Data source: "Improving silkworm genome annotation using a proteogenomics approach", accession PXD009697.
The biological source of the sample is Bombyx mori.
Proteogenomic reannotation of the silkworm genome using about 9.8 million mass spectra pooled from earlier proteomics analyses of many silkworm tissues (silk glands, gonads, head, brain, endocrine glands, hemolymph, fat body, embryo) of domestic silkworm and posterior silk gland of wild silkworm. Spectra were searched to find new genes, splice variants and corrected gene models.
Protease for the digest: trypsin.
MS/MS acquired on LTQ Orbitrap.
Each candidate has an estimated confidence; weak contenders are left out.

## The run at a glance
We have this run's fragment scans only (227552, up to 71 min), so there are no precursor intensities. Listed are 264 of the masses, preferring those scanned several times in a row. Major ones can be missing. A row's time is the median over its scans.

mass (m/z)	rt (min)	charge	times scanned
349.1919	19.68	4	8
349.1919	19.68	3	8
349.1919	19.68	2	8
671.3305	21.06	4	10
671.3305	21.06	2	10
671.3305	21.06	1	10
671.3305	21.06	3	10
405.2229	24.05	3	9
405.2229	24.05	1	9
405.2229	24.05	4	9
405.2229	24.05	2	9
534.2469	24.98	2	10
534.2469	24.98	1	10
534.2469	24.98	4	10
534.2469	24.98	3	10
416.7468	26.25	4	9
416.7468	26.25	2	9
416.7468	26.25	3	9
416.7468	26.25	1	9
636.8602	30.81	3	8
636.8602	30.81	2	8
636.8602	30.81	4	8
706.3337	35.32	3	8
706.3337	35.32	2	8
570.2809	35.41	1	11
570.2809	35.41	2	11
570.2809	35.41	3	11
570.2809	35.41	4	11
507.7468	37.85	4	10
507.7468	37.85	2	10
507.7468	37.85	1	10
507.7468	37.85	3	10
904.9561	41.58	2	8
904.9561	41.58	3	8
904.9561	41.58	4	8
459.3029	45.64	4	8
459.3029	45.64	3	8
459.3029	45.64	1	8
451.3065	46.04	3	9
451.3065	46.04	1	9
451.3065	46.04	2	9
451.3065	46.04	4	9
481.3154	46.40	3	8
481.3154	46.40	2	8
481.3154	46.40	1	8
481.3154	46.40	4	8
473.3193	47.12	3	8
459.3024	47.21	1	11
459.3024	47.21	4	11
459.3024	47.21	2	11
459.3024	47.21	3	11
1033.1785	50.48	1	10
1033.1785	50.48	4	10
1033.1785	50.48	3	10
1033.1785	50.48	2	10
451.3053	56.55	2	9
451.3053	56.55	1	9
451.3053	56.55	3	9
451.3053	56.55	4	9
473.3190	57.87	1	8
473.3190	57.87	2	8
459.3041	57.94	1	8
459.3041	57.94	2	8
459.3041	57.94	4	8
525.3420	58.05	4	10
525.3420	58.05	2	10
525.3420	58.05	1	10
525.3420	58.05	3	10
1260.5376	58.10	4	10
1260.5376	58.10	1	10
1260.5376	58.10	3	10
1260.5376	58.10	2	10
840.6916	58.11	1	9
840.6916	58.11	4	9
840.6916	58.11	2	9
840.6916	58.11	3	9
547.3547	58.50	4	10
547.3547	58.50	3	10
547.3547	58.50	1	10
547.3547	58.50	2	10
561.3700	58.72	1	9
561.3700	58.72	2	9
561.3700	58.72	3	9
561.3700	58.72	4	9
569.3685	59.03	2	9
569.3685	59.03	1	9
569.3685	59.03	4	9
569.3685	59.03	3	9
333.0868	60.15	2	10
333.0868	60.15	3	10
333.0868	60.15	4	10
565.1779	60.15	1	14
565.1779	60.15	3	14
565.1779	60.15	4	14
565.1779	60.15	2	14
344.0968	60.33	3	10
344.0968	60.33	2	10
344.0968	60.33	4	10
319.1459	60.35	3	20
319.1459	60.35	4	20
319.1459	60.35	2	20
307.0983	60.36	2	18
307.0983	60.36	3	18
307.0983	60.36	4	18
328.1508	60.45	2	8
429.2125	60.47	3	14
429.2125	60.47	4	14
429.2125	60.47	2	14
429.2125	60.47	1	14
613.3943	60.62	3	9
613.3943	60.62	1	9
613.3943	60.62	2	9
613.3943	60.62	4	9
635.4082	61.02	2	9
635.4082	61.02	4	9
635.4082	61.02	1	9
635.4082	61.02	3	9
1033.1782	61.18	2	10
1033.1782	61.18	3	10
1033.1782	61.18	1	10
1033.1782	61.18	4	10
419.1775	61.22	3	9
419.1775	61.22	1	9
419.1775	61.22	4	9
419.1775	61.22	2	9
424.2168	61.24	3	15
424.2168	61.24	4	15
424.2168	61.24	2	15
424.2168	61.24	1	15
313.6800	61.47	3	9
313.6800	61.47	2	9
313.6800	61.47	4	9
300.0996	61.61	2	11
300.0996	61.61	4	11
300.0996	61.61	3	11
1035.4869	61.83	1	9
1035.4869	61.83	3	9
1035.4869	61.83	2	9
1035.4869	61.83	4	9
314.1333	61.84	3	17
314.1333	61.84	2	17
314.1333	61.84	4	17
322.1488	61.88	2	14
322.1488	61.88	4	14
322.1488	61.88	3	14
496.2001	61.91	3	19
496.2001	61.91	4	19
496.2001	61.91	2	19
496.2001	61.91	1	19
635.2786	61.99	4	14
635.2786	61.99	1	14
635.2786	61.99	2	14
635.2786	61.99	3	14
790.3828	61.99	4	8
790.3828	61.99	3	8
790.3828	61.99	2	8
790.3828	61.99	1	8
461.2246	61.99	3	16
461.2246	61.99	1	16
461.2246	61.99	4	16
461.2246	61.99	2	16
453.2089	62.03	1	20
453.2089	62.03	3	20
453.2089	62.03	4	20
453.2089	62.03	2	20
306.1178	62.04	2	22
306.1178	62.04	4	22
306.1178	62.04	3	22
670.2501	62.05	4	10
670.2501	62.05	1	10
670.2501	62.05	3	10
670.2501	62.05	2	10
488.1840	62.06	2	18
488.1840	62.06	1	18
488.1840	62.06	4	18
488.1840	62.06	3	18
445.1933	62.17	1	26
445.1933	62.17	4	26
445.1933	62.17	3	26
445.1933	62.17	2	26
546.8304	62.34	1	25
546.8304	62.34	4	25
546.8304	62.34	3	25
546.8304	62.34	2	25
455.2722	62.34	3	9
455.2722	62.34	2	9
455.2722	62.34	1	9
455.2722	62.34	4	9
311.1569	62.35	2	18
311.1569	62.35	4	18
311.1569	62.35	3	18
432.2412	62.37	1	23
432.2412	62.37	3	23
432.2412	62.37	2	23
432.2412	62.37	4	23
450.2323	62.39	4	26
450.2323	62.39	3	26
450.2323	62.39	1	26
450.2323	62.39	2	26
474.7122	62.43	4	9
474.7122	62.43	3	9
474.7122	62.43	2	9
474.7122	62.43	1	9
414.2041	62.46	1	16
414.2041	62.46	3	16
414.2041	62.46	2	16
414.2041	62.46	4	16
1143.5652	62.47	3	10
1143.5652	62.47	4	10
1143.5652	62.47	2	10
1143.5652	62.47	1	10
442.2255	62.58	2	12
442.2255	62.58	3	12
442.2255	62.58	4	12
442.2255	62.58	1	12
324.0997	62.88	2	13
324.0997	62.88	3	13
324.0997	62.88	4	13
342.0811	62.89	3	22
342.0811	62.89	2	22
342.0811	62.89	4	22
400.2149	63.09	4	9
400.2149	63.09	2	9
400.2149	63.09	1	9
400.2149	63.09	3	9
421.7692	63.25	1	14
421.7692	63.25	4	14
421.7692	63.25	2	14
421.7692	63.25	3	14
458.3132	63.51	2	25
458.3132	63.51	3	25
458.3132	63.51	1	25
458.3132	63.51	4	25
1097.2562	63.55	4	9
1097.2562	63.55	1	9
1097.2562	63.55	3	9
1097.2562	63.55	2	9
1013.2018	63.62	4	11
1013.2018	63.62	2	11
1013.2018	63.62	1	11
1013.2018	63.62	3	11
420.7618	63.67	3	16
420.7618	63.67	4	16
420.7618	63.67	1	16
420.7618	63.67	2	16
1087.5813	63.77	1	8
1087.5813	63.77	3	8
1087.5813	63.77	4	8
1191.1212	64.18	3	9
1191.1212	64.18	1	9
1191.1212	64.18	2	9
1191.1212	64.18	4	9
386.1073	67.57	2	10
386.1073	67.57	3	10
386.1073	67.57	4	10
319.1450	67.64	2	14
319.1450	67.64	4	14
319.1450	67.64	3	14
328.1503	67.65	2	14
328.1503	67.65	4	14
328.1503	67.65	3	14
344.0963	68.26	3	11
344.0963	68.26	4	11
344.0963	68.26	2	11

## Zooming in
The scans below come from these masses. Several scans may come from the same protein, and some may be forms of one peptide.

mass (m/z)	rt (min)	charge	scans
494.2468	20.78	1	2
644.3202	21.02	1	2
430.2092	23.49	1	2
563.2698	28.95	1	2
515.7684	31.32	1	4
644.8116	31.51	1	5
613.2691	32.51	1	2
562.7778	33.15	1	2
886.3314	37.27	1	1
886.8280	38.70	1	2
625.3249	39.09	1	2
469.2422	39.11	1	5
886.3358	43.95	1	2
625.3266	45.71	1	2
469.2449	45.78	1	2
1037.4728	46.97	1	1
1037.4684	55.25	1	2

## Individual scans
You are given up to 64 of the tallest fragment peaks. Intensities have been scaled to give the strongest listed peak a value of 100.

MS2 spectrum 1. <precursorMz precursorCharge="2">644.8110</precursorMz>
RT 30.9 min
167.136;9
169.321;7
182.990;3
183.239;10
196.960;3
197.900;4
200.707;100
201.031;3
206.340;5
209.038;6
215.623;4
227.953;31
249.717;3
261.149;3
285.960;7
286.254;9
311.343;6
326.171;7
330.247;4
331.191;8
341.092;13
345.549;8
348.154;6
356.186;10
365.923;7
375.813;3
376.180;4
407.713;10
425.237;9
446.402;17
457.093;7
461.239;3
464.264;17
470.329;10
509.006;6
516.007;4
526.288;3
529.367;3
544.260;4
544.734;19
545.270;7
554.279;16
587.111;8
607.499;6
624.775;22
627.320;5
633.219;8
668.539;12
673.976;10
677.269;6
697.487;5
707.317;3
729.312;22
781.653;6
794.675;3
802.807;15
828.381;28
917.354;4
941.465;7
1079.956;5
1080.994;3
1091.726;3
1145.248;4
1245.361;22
Marked peaks: 376.18: y4; 729.31: y7 +SHE; 828.38: y8 +V; 941.47: y9 +I; 348.15: b3 +AQ(+0.98)F; 461.24: b4 +I
Candidate: AQ(+0.98)FIVSHEGGDK
Certainty: weak

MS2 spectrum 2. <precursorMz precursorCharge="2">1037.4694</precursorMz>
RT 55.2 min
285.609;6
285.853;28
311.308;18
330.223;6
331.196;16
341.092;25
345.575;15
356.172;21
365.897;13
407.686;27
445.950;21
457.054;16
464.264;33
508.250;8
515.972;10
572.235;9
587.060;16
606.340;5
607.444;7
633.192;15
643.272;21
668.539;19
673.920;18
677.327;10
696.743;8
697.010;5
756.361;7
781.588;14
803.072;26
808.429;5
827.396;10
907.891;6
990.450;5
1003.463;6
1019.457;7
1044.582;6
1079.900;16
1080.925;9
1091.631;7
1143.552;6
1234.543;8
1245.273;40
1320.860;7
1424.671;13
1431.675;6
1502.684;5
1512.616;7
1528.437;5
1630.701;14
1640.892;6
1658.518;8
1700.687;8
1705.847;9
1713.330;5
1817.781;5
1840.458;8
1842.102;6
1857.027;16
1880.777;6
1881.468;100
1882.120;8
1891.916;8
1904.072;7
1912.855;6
Marked peaks: 572.24: y4; 643.27: y5 +A; 756.36: y6 +I; 827.40: y7 +A; 990.45: y8 +Y; 1234.54: y10 +DE; 1512.62: y12 +DY; 1700.69: y14 +ST; 1431.68: b12; 1502.68: b13 +A
Candidate: FILSTDYDEYAIAYTC[+58.0055]K
Certainty: strong

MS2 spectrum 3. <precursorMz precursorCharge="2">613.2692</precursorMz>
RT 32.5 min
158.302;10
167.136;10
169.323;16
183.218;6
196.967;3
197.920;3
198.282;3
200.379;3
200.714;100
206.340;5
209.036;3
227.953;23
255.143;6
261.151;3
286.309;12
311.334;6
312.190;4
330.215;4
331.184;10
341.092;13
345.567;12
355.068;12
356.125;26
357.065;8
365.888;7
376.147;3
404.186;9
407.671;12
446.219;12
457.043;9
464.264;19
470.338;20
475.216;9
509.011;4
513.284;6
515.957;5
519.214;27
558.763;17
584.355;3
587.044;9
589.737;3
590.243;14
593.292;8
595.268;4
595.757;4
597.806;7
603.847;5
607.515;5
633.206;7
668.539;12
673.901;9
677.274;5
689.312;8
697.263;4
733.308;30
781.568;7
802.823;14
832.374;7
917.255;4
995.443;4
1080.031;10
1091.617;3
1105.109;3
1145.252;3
Marked peaks: 404.19: y4; 519.21: y5 +D; 733.31: y7 +N(+0.98)V; 832.37: y8 +V; 995.44: y9 +Y; 376.15: b3-18; 475.22: b4-18; 590.24: b5-18; 689.31: b6-18
Candidate: ETYVN(+0.98)VDGGN(+0.98)R
Certainty: very strong

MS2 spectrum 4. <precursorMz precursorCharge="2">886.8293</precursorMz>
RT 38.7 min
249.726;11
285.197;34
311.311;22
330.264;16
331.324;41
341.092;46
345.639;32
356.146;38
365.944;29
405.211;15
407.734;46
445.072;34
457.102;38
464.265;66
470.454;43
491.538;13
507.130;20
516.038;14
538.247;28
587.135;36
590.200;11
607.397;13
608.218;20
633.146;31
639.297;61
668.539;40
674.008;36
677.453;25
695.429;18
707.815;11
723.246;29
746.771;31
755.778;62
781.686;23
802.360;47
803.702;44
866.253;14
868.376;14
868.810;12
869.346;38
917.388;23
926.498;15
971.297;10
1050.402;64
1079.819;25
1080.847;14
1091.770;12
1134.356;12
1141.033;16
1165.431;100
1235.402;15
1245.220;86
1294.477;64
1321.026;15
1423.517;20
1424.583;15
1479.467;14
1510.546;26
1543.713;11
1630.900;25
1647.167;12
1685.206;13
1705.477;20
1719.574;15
Marked peaks: 538.25: y4; 639.30: y5 +T; 802.36: y6 +Y; 1050.40: y8 +C[+58.0055]S; 1165.43: y9 +D; 1294.48: y10 +E; 1423.52: y11 +E; 1510.55: y12 +S; 755.78: y12^2; 608.22: b5; 723.25: b6 +D; 971.30: b8 +C[+58.0055]S; 1134.36: b9 +Y; 1235.40: b10 +T; 1479.47: b12 +DQ[+0.9840]; 405.21: y3-18; 746.77: y12-18^2; 866.25: b7-18
Candidate: DFSEEDC[+58.0055]SYTDQ[+0.9840]FK
Certainty: strong

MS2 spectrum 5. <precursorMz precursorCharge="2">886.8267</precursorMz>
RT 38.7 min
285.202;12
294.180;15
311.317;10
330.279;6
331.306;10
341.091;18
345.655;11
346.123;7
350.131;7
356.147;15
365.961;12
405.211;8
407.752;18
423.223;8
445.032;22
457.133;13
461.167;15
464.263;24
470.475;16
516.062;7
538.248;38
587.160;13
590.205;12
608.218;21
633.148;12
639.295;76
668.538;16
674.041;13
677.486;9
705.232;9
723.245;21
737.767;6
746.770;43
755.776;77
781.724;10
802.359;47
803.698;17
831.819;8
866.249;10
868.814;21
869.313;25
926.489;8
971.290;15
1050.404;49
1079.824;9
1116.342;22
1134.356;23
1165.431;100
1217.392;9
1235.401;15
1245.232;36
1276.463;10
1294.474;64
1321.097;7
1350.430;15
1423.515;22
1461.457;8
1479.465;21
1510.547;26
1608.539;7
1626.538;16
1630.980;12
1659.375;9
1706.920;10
The same precursor as scan 4 and at about the same time. Recurring here: scan 4's y5, y6, y8, y9, y10, y11, y12 and y12^2.
Marked peaks: 294.18: y2 +FK; 423.22: y3 +Q[+0.9840]; 538.25: y4 +D; 639.30: y5 +T; 802.36: y6 +Y; 1050.40: y8 +C[+58.0055]S; 1165.43: y9 +D; 1294.47: y10 +E; 1423.52: y11 +E; 1510.55: y12 +S; 755.78: y12^2; 350.13: b3 +DFS; 608.22: b5 +EE; 723.25: b6 +D; 971.29: b8 +C[+58.0055]S; 1134.36: b9 +Y; 1235.40: b10 +T; 1350.43: b11 +D; 1479.47: b12 +Q[+0.9840]; 1626.54: b13 +F; 405.21: y3-18; 1276.46: y10-18; 746.77: y12-18^2; 461.17: b4-18; 590.21: b5-18; 705.23: b6-18; 866.25: b7-18; 1116.34: b9-18; 1217.39: b10-18; 1461.46: b12-18; 1608.54: b13-18; 346.12: SEE internal
Candidate: DFSEEDC[+58.0055]SYTDQ[+0.9840]FK
Certainty: strong

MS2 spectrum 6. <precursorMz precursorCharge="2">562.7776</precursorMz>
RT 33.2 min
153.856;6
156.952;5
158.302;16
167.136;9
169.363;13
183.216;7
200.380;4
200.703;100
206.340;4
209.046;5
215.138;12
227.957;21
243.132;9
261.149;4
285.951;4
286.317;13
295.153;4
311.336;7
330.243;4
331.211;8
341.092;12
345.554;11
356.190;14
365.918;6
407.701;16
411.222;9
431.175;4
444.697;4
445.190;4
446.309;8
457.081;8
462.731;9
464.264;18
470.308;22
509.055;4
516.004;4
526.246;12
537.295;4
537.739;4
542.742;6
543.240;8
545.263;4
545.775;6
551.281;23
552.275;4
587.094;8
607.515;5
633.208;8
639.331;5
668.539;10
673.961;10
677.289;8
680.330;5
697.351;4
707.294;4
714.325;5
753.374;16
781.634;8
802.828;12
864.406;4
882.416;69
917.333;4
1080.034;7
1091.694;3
Marked peaks: 411.22: y3 +YTK; 526.25: y4 +D; 639.33: y5 +L; 753.37: y6 +N; 882.42: y7 +E; 243.13: b2 +LQ(+0.98); 714.33: b6; 864.41: y7-18; 215.14: a2
Candidate: LQ(+0.98)ENLDYTK
Certainty: very strong

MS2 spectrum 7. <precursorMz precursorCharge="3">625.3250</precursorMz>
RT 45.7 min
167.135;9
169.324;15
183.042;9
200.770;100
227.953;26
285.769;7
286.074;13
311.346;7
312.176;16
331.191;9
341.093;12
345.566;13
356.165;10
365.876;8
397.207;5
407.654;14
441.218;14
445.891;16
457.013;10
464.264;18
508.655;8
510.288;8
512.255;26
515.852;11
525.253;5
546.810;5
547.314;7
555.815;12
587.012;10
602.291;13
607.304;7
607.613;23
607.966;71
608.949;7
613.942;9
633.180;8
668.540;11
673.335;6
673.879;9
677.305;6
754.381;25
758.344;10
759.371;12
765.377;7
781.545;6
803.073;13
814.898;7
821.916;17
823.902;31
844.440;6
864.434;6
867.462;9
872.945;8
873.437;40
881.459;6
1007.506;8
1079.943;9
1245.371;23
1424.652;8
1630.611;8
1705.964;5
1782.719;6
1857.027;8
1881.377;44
Marked peaks: 312.18: y2 +HR; 441.22: y3 +E; 512.26: y4 +A; 754.38: y6 +EL; 867.46: y7 +L; 673.34: y11^2; 759.37: y13^2 +TA; 823.90: y14^2 +E; 873.44: y15^2 +V; 844.44: b8; 1007.51: b9 +Y; 814.90: y14-18^2; 864.43: y15-18^2
Candidate: KVETALSN(+0.98)YLELAEHR
Certainty: strong

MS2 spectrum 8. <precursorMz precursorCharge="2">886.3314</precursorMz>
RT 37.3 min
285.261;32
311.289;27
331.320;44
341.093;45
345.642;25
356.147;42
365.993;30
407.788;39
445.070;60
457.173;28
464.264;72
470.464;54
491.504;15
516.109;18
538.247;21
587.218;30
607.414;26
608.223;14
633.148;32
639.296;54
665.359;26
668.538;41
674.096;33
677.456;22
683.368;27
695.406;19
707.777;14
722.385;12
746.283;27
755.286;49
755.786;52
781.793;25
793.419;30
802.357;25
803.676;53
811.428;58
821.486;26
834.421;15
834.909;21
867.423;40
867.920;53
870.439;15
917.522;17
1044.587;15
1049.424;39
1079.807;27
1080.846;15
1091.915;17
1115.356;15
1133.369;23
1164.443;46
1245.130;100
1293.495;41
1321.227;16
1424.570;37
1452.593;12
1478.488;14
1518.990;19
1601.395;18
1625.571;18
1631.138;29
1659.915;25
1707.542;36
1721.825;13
Compared with scan 5, the neutral mass is about 0.99 Da lighter. Recurring here: that scan's b5. Shifted by that mass: that scan's b12 to 1478.49, b13 to 1625.57, y8 to 1049.42, y9 to 1164.44, y10 to 1293.50.
Marked peaks: 1049.42: y8; 1164.44: y9 +D; 1293.50: y10 +E; 755.29: y12^2 +SE; 608.22: b5; 1478.49: b12; 1625.57: b13 +F; 746.28: y12-18^2; 755.79: y12^2 13C
Candidate: DFSEEDC[+58.0055]SYTDQFK
Certainty: strong

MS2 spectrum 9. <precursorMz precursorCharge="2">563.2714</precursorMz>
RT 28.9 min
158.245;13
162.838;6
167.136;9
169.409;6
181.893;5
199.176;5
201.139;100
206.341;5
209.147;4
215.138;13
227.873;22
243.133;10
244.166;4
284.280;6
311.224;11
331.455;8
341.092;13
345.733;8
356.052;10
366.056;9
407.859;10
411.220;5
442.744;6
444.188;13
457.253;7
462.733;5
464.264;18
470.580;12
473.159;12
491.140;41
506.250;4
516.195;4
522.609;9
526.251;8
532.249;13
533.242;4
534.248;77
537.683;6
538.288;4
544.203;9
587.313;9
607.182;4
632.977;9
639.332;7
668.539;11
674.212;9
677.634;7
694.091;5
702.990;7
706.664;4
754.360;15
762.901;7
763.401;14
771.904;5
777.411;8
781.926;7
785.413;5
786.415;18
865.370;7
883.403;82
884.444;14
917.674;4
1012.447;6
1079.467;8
Relative to scan 6, the neutral mass is about 0.99 Da heavier. Recurring here: that scan's b2, y3, y4 and y5. Moved by the same mass: scan 6's y6 to 754.36, y7 to 883.40.
Marked peaks: 411.22: y3 +YTK; 526.25: y4 +D; 639.33: y5 +L; 754.36: y6 +N(+0.98); 883.40: y7 +E; 1012.45: y8 +Q(+0.98); 243.13: b2 +LQ(+0.98); 215.14: a2
Candidate: LQ(+0.98)EN(+0.98)LDYTK
Certainty: very strong

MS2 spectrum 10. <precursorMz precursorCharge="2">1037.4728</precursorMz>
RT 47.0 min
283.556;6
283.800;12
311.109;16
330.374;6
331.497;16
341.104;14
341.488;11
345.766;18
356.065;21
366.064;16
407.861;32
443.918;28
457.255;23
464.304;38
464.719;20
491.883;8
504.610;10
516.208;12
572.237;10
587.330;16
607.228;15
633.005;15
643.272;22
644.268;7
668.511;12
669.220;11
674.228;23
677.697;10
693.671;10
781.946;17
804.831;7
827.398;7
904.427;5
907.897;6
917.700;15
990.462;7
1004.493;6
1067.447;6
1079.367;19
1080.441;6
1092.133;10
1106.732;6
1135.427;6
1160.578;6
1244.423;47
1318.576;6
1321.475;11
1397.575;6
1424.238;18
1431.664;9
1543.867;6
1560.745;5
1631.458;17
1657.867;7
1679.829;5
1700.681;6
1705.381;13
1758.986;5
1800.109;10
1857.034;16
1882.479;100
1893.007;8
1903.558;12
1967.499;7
The same precursor as scan 2, but 8 min earlier. Recurring here: that scan's b12, y4, y5, y7, y8 and y14.
Marked peaks: 572.24: y4; 643.27: y5 +A; 827.40: y7 +AI; 990.46: y8 +Y; 1397.58: y11 +YDE; 1700.68: y14 +STD; 1318.58: b11; 1431.66: b12 +I
Candidate: FILSTDYDEYAIAYTC[+58.0055]K
Certainty: strong

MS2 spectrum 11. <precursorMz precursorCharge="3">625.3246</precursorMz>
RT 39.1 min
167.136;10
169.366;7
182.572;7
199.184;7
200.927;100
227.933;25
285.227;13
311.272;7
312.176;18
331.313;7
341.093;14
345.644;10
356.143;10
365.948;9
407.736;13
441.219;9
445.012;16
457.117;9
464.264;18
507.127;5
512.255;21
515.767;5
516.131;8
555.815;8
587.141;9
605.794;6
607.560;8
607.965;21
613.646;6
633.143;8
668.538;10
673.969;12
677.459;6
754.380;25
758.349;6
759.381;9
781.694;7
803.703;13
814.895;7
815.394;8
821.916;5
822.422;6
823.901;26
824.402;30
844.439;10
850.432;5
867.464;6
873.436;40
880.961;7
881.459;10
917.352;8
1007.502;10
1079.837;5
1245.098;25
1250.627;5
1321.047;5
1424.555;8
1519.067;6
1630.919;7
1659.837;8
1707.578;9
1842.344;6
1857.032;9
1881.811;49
Same precursor as scan 7, but 7 min earlier. Shared peaks include that scan's y2, y3, y4, y6, y7, y13^2, y14^2 and y15^2.
Marked peaks: 312.18: y2 +HR; 441.22: y3 +E; 512.26: y4 +A; 754.38: y6 +EL; 867.46: y7 +L; 515.77: y8^2 +Y; 759.38: y13^2; 823.90: y14^2 +E; 873.44: y15^2 +V; 844.44: b8; 1007.50: b9 +Y; 850.43: b15^2; 814.90: y14-18^2; 815.39: y14-17^2; 824.40: y14^2 13C
Candidate: KVETALSN(+0.98)YLELAEHR
Certainty: strong

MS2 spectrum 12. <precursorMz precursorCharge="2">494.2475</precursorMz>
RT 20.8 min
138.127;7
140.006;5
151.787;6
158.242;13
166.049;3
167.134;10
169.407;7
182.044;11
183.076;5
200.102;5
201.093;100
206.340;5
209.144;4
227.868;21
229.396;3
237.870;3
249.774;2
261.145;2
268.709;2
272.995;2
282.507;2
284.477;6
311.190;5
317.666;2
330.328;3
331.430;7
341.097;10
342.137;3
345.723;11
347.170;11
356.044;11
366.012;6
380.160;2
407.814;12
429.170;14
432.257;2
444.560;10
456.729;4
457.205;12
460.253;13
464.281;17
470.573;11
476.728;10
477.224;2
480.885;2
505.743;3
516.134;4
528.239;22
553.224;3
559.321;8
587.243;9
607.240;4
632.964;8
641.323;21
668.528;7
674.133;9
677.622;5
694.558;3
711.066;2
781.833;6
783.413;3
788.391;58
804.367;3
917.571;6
Marked peaks: 342.14: y3 +HEG; 429.17: y4 +S; 528.24: y5 +V; 641.32: y6 +I; 788.39: y7 +F; 200.10: b2 +AQ; 347.17: b3 +F; 460.25: b4 +I; 559.32: b5 +V; 783.41: b7 +SH; 456.73: b8^2 +E; 183.08: b2-17; 432.26: a4
Candidate: AQFIVSHEG
Certainty: very strong

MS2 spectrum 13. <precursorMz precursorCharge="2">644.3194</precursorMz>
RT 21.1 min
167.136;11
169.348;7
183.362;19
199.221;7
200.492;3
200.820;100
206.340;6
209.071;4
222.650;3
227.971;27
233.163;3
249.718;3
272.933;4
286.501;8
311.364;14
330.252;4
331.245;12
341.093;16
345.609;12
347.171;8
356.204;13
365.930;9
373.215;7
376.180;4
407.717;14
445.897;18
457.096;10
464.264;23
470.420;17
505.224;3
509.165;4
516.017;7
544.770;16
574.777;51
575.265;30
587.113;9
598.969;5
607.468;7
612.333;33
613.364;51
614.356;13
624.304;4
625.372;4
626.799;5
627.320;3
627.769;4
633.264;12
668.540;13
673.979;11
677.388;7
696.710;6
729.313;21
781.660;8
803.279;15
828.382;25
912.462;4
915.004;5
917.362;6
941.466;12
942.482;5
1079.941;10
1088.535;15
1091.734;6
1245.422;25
Against scan 12, the neutral mass is about 300.14 Da heavier. The peaks in common include scan 12's b3. Shifted by that mass: scan 12's y4 to 729.31 (y7 here), y5 to 828.38 (y8 here), y6 to 941.47 (y9 here), y7 to 1088.54 (y10 here).
Marked peaks: 376.18: y4; 505.22: y5 +E; 729.31: y7 +SH; 828.38: y8 +V; 941.47: y9 +I; 1088.54: y10 +F; 544.77: y10^2; 347.17: b3 +AQF; 912.46: b8
Candidate: AQFIVSHEGGDK
Certainty: strong

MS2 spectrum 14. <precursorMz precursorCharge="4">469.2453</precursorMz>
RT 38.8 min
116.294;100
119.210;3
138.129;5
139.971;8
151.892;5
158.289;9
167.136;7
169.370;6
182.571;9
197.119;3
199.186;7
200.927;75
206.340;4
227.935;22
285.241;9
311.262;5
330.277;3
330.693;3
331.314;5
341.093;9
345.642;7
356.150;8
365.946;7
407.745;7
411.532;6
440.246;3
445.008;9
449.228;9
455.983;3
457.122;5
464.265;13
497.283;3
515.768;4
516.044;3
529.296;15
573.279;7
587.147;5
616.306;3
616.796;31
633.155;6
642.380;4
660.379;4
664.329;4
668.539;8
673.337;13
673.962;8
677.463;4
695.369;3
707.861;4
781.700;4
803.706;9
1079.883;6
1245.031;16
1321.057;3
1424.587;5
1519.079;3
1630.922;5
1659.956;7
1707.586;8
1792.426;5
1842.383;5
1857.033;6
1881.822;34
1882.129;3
Marked peaks: 515.77: y8^2; 573.28: y9^2 +N(+0.98); 616.80: y10^2 +S; 411.53: y10^3; 673.34: y11^2 +L; 449.23: y11^3; 529.30: b5; 642.38: b6 +L; 664.33: y11-18^2; 440.25: b4-18; 616.31: b11-18^2
Candidate: KVETALSN(+0.98)YLELAEHR
Certainty: weak

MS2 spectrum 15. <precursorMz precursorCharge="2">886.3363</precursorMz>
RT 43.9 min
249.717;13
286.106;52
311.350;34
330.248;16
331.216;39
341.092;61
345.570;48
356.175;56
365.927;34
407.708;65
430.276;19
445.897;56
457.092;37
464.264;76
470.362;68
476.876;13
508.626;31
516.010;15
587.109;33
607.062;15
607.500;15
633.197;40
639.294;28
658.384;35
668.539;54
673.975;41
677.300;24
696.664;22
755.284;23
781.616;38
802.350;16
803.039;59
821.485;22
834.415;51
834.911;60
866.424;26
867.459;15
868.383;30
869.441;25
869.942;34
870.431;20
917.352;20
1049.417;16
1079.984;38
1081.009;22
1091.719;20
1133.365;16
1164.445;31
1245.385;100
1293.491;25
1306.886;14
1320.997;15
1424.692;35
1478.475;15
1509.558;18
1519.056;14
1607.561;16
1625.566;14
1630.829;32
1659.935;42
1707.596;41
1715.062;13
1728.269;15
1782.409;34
Same precursor as scan 8, but 7 min later. Recurring here: that scan's b12, b13, y8, y9, y10 and y12^2.
Marked peaks: 1049.42: y8; 1164.45: y9 +D; 1293.49: y10 +E; 1509.56: y12 +SE; 755.28: y12^2; 1478.48: b12; 1625.57: b13 +F
Candidate: DFSEEDC[+58.0055]SYTDQFK
Certainty: strong

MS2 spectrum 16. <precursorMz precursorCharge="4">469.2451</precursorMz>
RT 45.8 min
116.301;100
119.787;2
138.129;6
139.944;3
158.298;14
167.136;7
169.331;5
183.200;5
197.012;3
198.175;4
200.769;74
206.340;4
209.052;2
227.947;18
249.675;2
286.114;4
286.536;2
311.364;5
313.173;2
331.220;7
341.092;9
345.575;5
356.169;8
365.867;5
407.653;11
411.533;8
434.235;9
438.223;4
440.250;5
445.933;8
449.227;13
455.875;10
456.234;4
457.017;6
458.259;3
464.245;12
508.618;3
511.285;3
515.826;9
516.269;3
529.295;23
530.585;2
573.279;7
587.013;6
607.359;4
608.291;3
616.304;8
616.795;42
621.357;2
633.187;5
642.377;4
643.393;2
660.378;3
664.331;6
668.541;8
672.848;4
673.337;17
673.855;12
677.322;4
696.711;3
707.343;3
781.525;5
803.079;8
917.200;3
Marked peaks: 313.17: y5^2; 434.24: y7^2 +LE; 573.28: y9^2 +N(+0.98)Y; 616.80: y10^2 +S; 411.53: y10^3; 673.34: y11^2 +L; 449.23: y11^3; 458.26: b4; 529.30: b5 +A; 642.38: b6 +L; 664.33: y11-18^2; 440.25: b4-18; 511.29: b5-18; 616.30: b11-18^2; 672.85: b12-18^2
Candidate: KVETALSN(+0.98)YLELAEHR
Certainty: moderate

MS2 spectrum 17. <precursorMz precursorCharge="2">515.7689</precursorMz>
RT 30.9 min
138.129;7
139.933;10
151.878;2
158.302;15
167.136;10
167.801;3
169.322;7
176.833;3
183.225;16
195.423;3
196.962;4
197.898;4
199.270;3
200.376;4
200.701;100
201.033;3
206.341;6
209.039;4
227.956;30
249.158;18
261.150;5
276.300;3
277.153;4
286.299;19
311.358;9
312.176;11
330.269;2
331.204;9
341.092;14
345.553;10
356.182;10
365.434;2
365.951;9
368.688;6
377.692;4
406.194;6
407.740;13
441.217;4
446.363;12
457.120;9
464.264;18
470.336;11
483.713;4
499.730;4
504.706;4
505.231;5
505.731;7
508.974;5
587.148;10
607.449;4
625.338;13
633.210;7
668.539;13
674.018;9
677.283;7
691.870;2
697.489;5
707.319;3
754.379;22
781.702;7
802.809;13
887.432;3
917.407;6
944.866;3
Marked peaks: no assignments
Candidate: not identified

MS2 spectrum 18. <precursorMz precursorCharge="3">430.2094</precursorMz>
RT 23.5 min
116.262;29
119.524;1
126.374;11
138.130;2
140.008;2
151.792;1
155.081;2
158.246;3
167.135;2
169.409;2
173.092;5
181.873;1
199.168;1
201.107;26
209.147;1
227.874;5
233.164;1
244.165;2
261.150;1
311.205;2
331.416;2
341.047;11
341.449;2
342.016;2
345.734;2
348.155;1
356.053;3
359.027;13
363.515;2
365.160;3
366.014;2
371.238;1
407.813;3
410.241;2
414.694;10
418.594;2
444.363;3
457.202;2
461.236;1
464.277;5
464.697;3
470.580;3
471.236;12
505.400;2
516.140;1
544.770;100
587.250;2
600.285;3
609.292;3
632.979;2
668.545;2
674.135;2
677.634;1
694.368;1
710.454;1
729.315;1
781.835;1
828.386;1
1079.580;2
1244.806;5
Against scan 13, this peptide measures about 0.98 Da heavier. The peaks in common include that scan's y7, y8 and y10^2. Shifted by that mass: scan 13's b3 to 348.16.
Marked peaks: 729.32: y7; 365.16: y7^2; 828.39: y8 +V; 414.69: y8^2; 471.24: y9^2 +I; 544.77: y10^2 +F; 363.52: y10^3; 609.29: y11^2 +Q(+0.98); 348.16: b3 +AQ(+0.98)F; 461.24: b4 +I; 600.29: y11-18^2; 173.09: a2
Candidate: AQ(+0.98)FIVSHEGGDK
Certainty: moderate

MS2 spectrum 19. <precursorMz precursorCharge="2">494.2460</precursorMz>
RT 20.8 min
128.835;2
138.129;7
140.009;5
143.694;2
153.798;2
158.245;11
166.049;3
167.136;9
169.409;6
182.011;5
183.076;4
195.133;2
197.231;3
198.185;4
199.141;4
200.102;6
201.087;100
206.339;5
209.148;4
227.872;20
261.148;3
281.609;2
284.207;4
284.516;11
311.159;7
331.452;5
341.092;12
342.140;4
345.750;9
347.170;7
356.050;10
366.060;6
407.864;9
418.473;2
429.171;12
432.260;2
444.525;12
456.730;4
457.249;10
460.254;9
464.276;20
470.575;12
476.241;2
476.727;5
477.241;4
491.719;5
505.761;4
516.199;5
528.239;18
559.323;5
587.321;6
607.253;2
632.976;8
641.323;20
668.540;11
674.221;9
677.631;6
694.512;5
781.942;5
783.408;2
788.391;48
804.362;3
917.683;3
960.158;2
The same precursor as scan 12 and at about the same time. Shared peaks include that scan's b5, b7, b8^2, y3, y4, y5, y6 and y7.
Marked peaks: 342.14: y3 +HEG; 429.17: y4 +S; 528.24: y5 +V; 641.32: y6 +I; 788.39: y7 +F; 200.10: b2 +AQ; 347.17: b3 +F; 460.25: b4 +I; 559.32: b5 +V; 783.41: b7 +SH; 456.73: b8^2 +E; 183.08: b2-17; 432.26: a4
Candidate: AQFIVSHEG
Certainty: very strong

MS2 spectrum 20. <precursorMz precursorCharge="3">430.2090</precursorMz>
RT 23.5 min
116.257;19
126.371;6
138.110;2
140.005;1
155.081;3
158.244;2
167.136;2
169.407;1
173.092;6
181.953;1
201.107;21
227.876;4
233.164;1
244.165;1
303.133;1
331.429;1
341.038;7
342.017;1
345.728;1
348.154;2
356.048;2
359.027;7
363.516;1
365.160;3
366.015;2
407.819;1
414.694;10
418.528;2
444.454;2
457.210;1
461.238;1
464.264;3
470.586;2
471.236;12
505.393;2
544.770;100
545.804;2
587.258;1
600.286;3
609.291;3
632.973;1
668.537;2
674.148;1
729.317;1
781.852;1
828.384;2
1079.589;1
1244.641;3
Against scan 13, the neutral mass is about 0.98 Da heavier. Shared peaks include scan 13's y7, y8 and y10^2. Moved by the same mass: scan 13's b3 to 348.15.
Marked peaks: 729.32: y7; 365.16: y7^2; 828.38: y8 +V; 414.69: y8^2; 471.24: y9^2 +I; 544.77: y10^2 +F; 363.52: y10^3; 609.29: y11^2 +Q(+0.98); 348.15: b3 +AQ(+0.98)F; 461.24: b4 +I; 600.29: y11-18^2; 173.09: a2
Candidate: AQ(+0.98)FIVSHEGGDK
Certainty: strong

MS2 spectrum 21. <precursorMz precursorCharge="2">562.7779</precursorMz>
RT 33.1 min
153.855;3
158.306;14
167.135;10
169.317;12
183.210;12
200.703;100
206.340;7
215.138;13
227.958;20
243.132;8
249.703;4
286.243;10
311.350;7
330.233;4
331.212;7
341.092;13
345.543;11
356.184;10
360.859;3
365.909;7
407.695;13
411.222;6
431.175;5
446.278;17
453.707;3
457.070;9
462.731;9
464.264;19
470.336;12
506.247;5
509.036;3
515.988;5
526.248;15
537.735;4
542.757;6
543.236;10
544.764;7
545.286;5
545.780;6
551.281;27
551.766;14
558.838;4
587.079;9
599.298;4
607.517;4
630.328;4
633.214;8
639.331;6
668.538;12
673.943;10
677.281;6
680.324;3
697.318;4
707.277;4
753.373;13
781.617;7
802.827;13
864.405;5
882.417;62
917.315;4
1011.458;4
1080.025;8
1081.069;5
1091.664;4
The same precursor as scan 6 and at about the same time. The peaks in common include that scan's b2, y3, y4, y5, y6 and y7.
Marked peaks: 411.22: y3 +YTK; 526.25: y4 +D; 639.33: y5 +L; 753.37: y6 +N; 882.42: y7 +E; 1011.46: y8 +Q(+0.98); 243.13: b2 +LQ(+0.98); 599.30: b5 +ENL; 864.41: y7-18; 215.14: a2
Candidate: LQ(+0.98)ENLDYTK
Certainty: very strong

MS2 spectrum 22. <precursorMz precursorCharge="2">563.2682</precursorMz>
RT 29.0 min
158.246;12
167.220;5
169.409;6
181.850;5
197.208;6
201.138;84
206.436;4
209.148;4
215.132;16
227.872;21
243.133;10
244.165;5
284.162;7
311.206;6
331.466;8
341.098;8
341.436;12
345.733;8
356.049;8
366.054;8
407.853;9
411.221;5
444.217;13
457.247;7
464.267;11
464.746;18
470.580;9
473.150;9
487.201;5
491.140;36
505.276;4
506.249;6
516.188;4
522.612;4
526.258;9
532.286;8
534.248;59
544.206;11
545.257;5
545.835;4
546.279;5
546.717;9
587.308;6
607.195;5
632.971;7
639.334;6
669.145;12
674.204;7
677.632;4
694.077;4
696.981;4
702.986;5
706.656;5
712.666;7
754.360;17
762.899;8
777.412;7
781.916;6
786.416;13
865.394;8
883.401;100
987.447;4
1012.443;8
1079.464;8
The same precursor as scan 9 and at about the same time. The peaks in common include scan 9's b2, y3, y5, y6, y7 and y8.
Marked peaks: 411.22: y3 +YTK; 639.33: y5 +LD; 754.36: y6 +N(+0.98); 883.40: y7 +E; 1012.44: y8 +Q(+0.98); 243.13: b2 +LQ(+0.98); 487.20: b4 +EN(+0.98); 865.39: y7-18
Candidate: LQ(+0.98)EN(+0.98)LDYTK
Certainty: very strong

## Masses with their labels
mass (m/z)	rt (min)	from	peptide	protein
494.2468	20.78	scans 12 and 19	AQFIVSHEG	Lipocalin/cytosolic fatty-acid binding domain-containing protein (A0A8R2R486)
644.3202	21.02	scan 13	AQFIVSHEGGDK	Lipocalin/cytosolic fatty-acid binding domain-containing protein (A0A8R2R486)
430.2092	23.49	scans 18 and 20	AQ(+0.98)FIVSHEGGDK	Lipocalin/cytosolic fatty-acid binding domain-containing protein (A0A8R2R486)
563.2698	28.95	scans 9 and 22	LQ(+0.98)EN(+0.98)LDYTK	Lipocalin/cytosolic fatty-acid binding domain-containing protein (A0A8R2R486)
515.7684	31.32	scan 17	unassigned	-
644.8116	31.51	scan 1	AQ(+0.98)FIVSHEGGDK (uncertain)	Lipocalin/cytosolic fatty-acid binding domain-containing protein (A0A8R2R486), if the peptide is right
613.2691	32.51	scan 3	ETYVN(+0.98)VDGGN(+0.98)R	Lipocalin/cytosolic fatty-acid binding domain-containing protein (A0A8R2R486)
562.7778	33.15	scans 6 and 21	LQ(+0.98)ENLDYTK	Lipocalin/cytosolic fatty-acid binding domain-containing protein (A0A8R2R486)
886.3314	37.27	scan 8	DFSEEDC[+58.0055]SYTDQFK	Lipocalin/cytosolic fatty-acid binding domain-containing protein (A0A8R2R486)
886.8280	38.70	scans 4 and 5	DFSEEDC[+58.0055]SYTDQ[+0.9840]FK	Lipocalin/cytosolic fatty-acid binding domain-containing protein (A0A8R2R486)
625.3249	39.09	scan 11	KVETALSN(+0.98)YLELAEHR	Lipocalin/cytosolic fatty-acid binding domain-containing protein (A0A8R2R486)
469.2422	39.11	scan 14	KVETALSN(+0.98)YLELAEHR (only a guess)	Lipocalin/cytosolic fatty-acid binding domain-containing protein (A0A8R2R486), if the peptide is right
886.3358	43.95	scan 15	DFSEEDC[+58.0055]SYTDQFK	Lipocalin/cytosolic fatty-acid binding domain-containing protein (A0A8R2R486)
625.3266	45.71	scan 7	KVETALSN(+0.98)YLELAEHR	Lipocalin/cytosolic fatty-acid binding domain-containing protein (A0A8R2R486)
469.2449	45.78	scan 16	KVETALSN(+0.98)YLELAEHR (uncertain)	Lipocalin/cytosolic fatty-acid binding domain-containing protein (A0A8R2R486), if the peptide is right
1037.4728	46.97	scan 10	FILSTDYDEYAIAYTC[+58.0055]K	Lipocalin/cytosolic fatty-acid binding domain-containing protein (A0A8R2R486)
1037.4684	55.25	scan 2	FILSTDYDEYAIAYTC[+58.0055]K	Lipocalin/cytosolic fatty-acid binding domain-containing protein (A0A8R2R486)

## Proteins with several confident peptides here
- Scans 2, 3, 4, 5, 6, 7, 8, 9, 10, 11, 12, 13, 15, 19, 20, 21 and 22: 7 peptides of Lipocalin/cytosolic fatty-acid binding domain-containing protein (A0A8R2R486). These scans cover residues 29-37, 74-84, 103-114, 121-137, 167-182 and 189-202 of its 211 residues. Scans 1, 14, 16 and 18 may belong here too.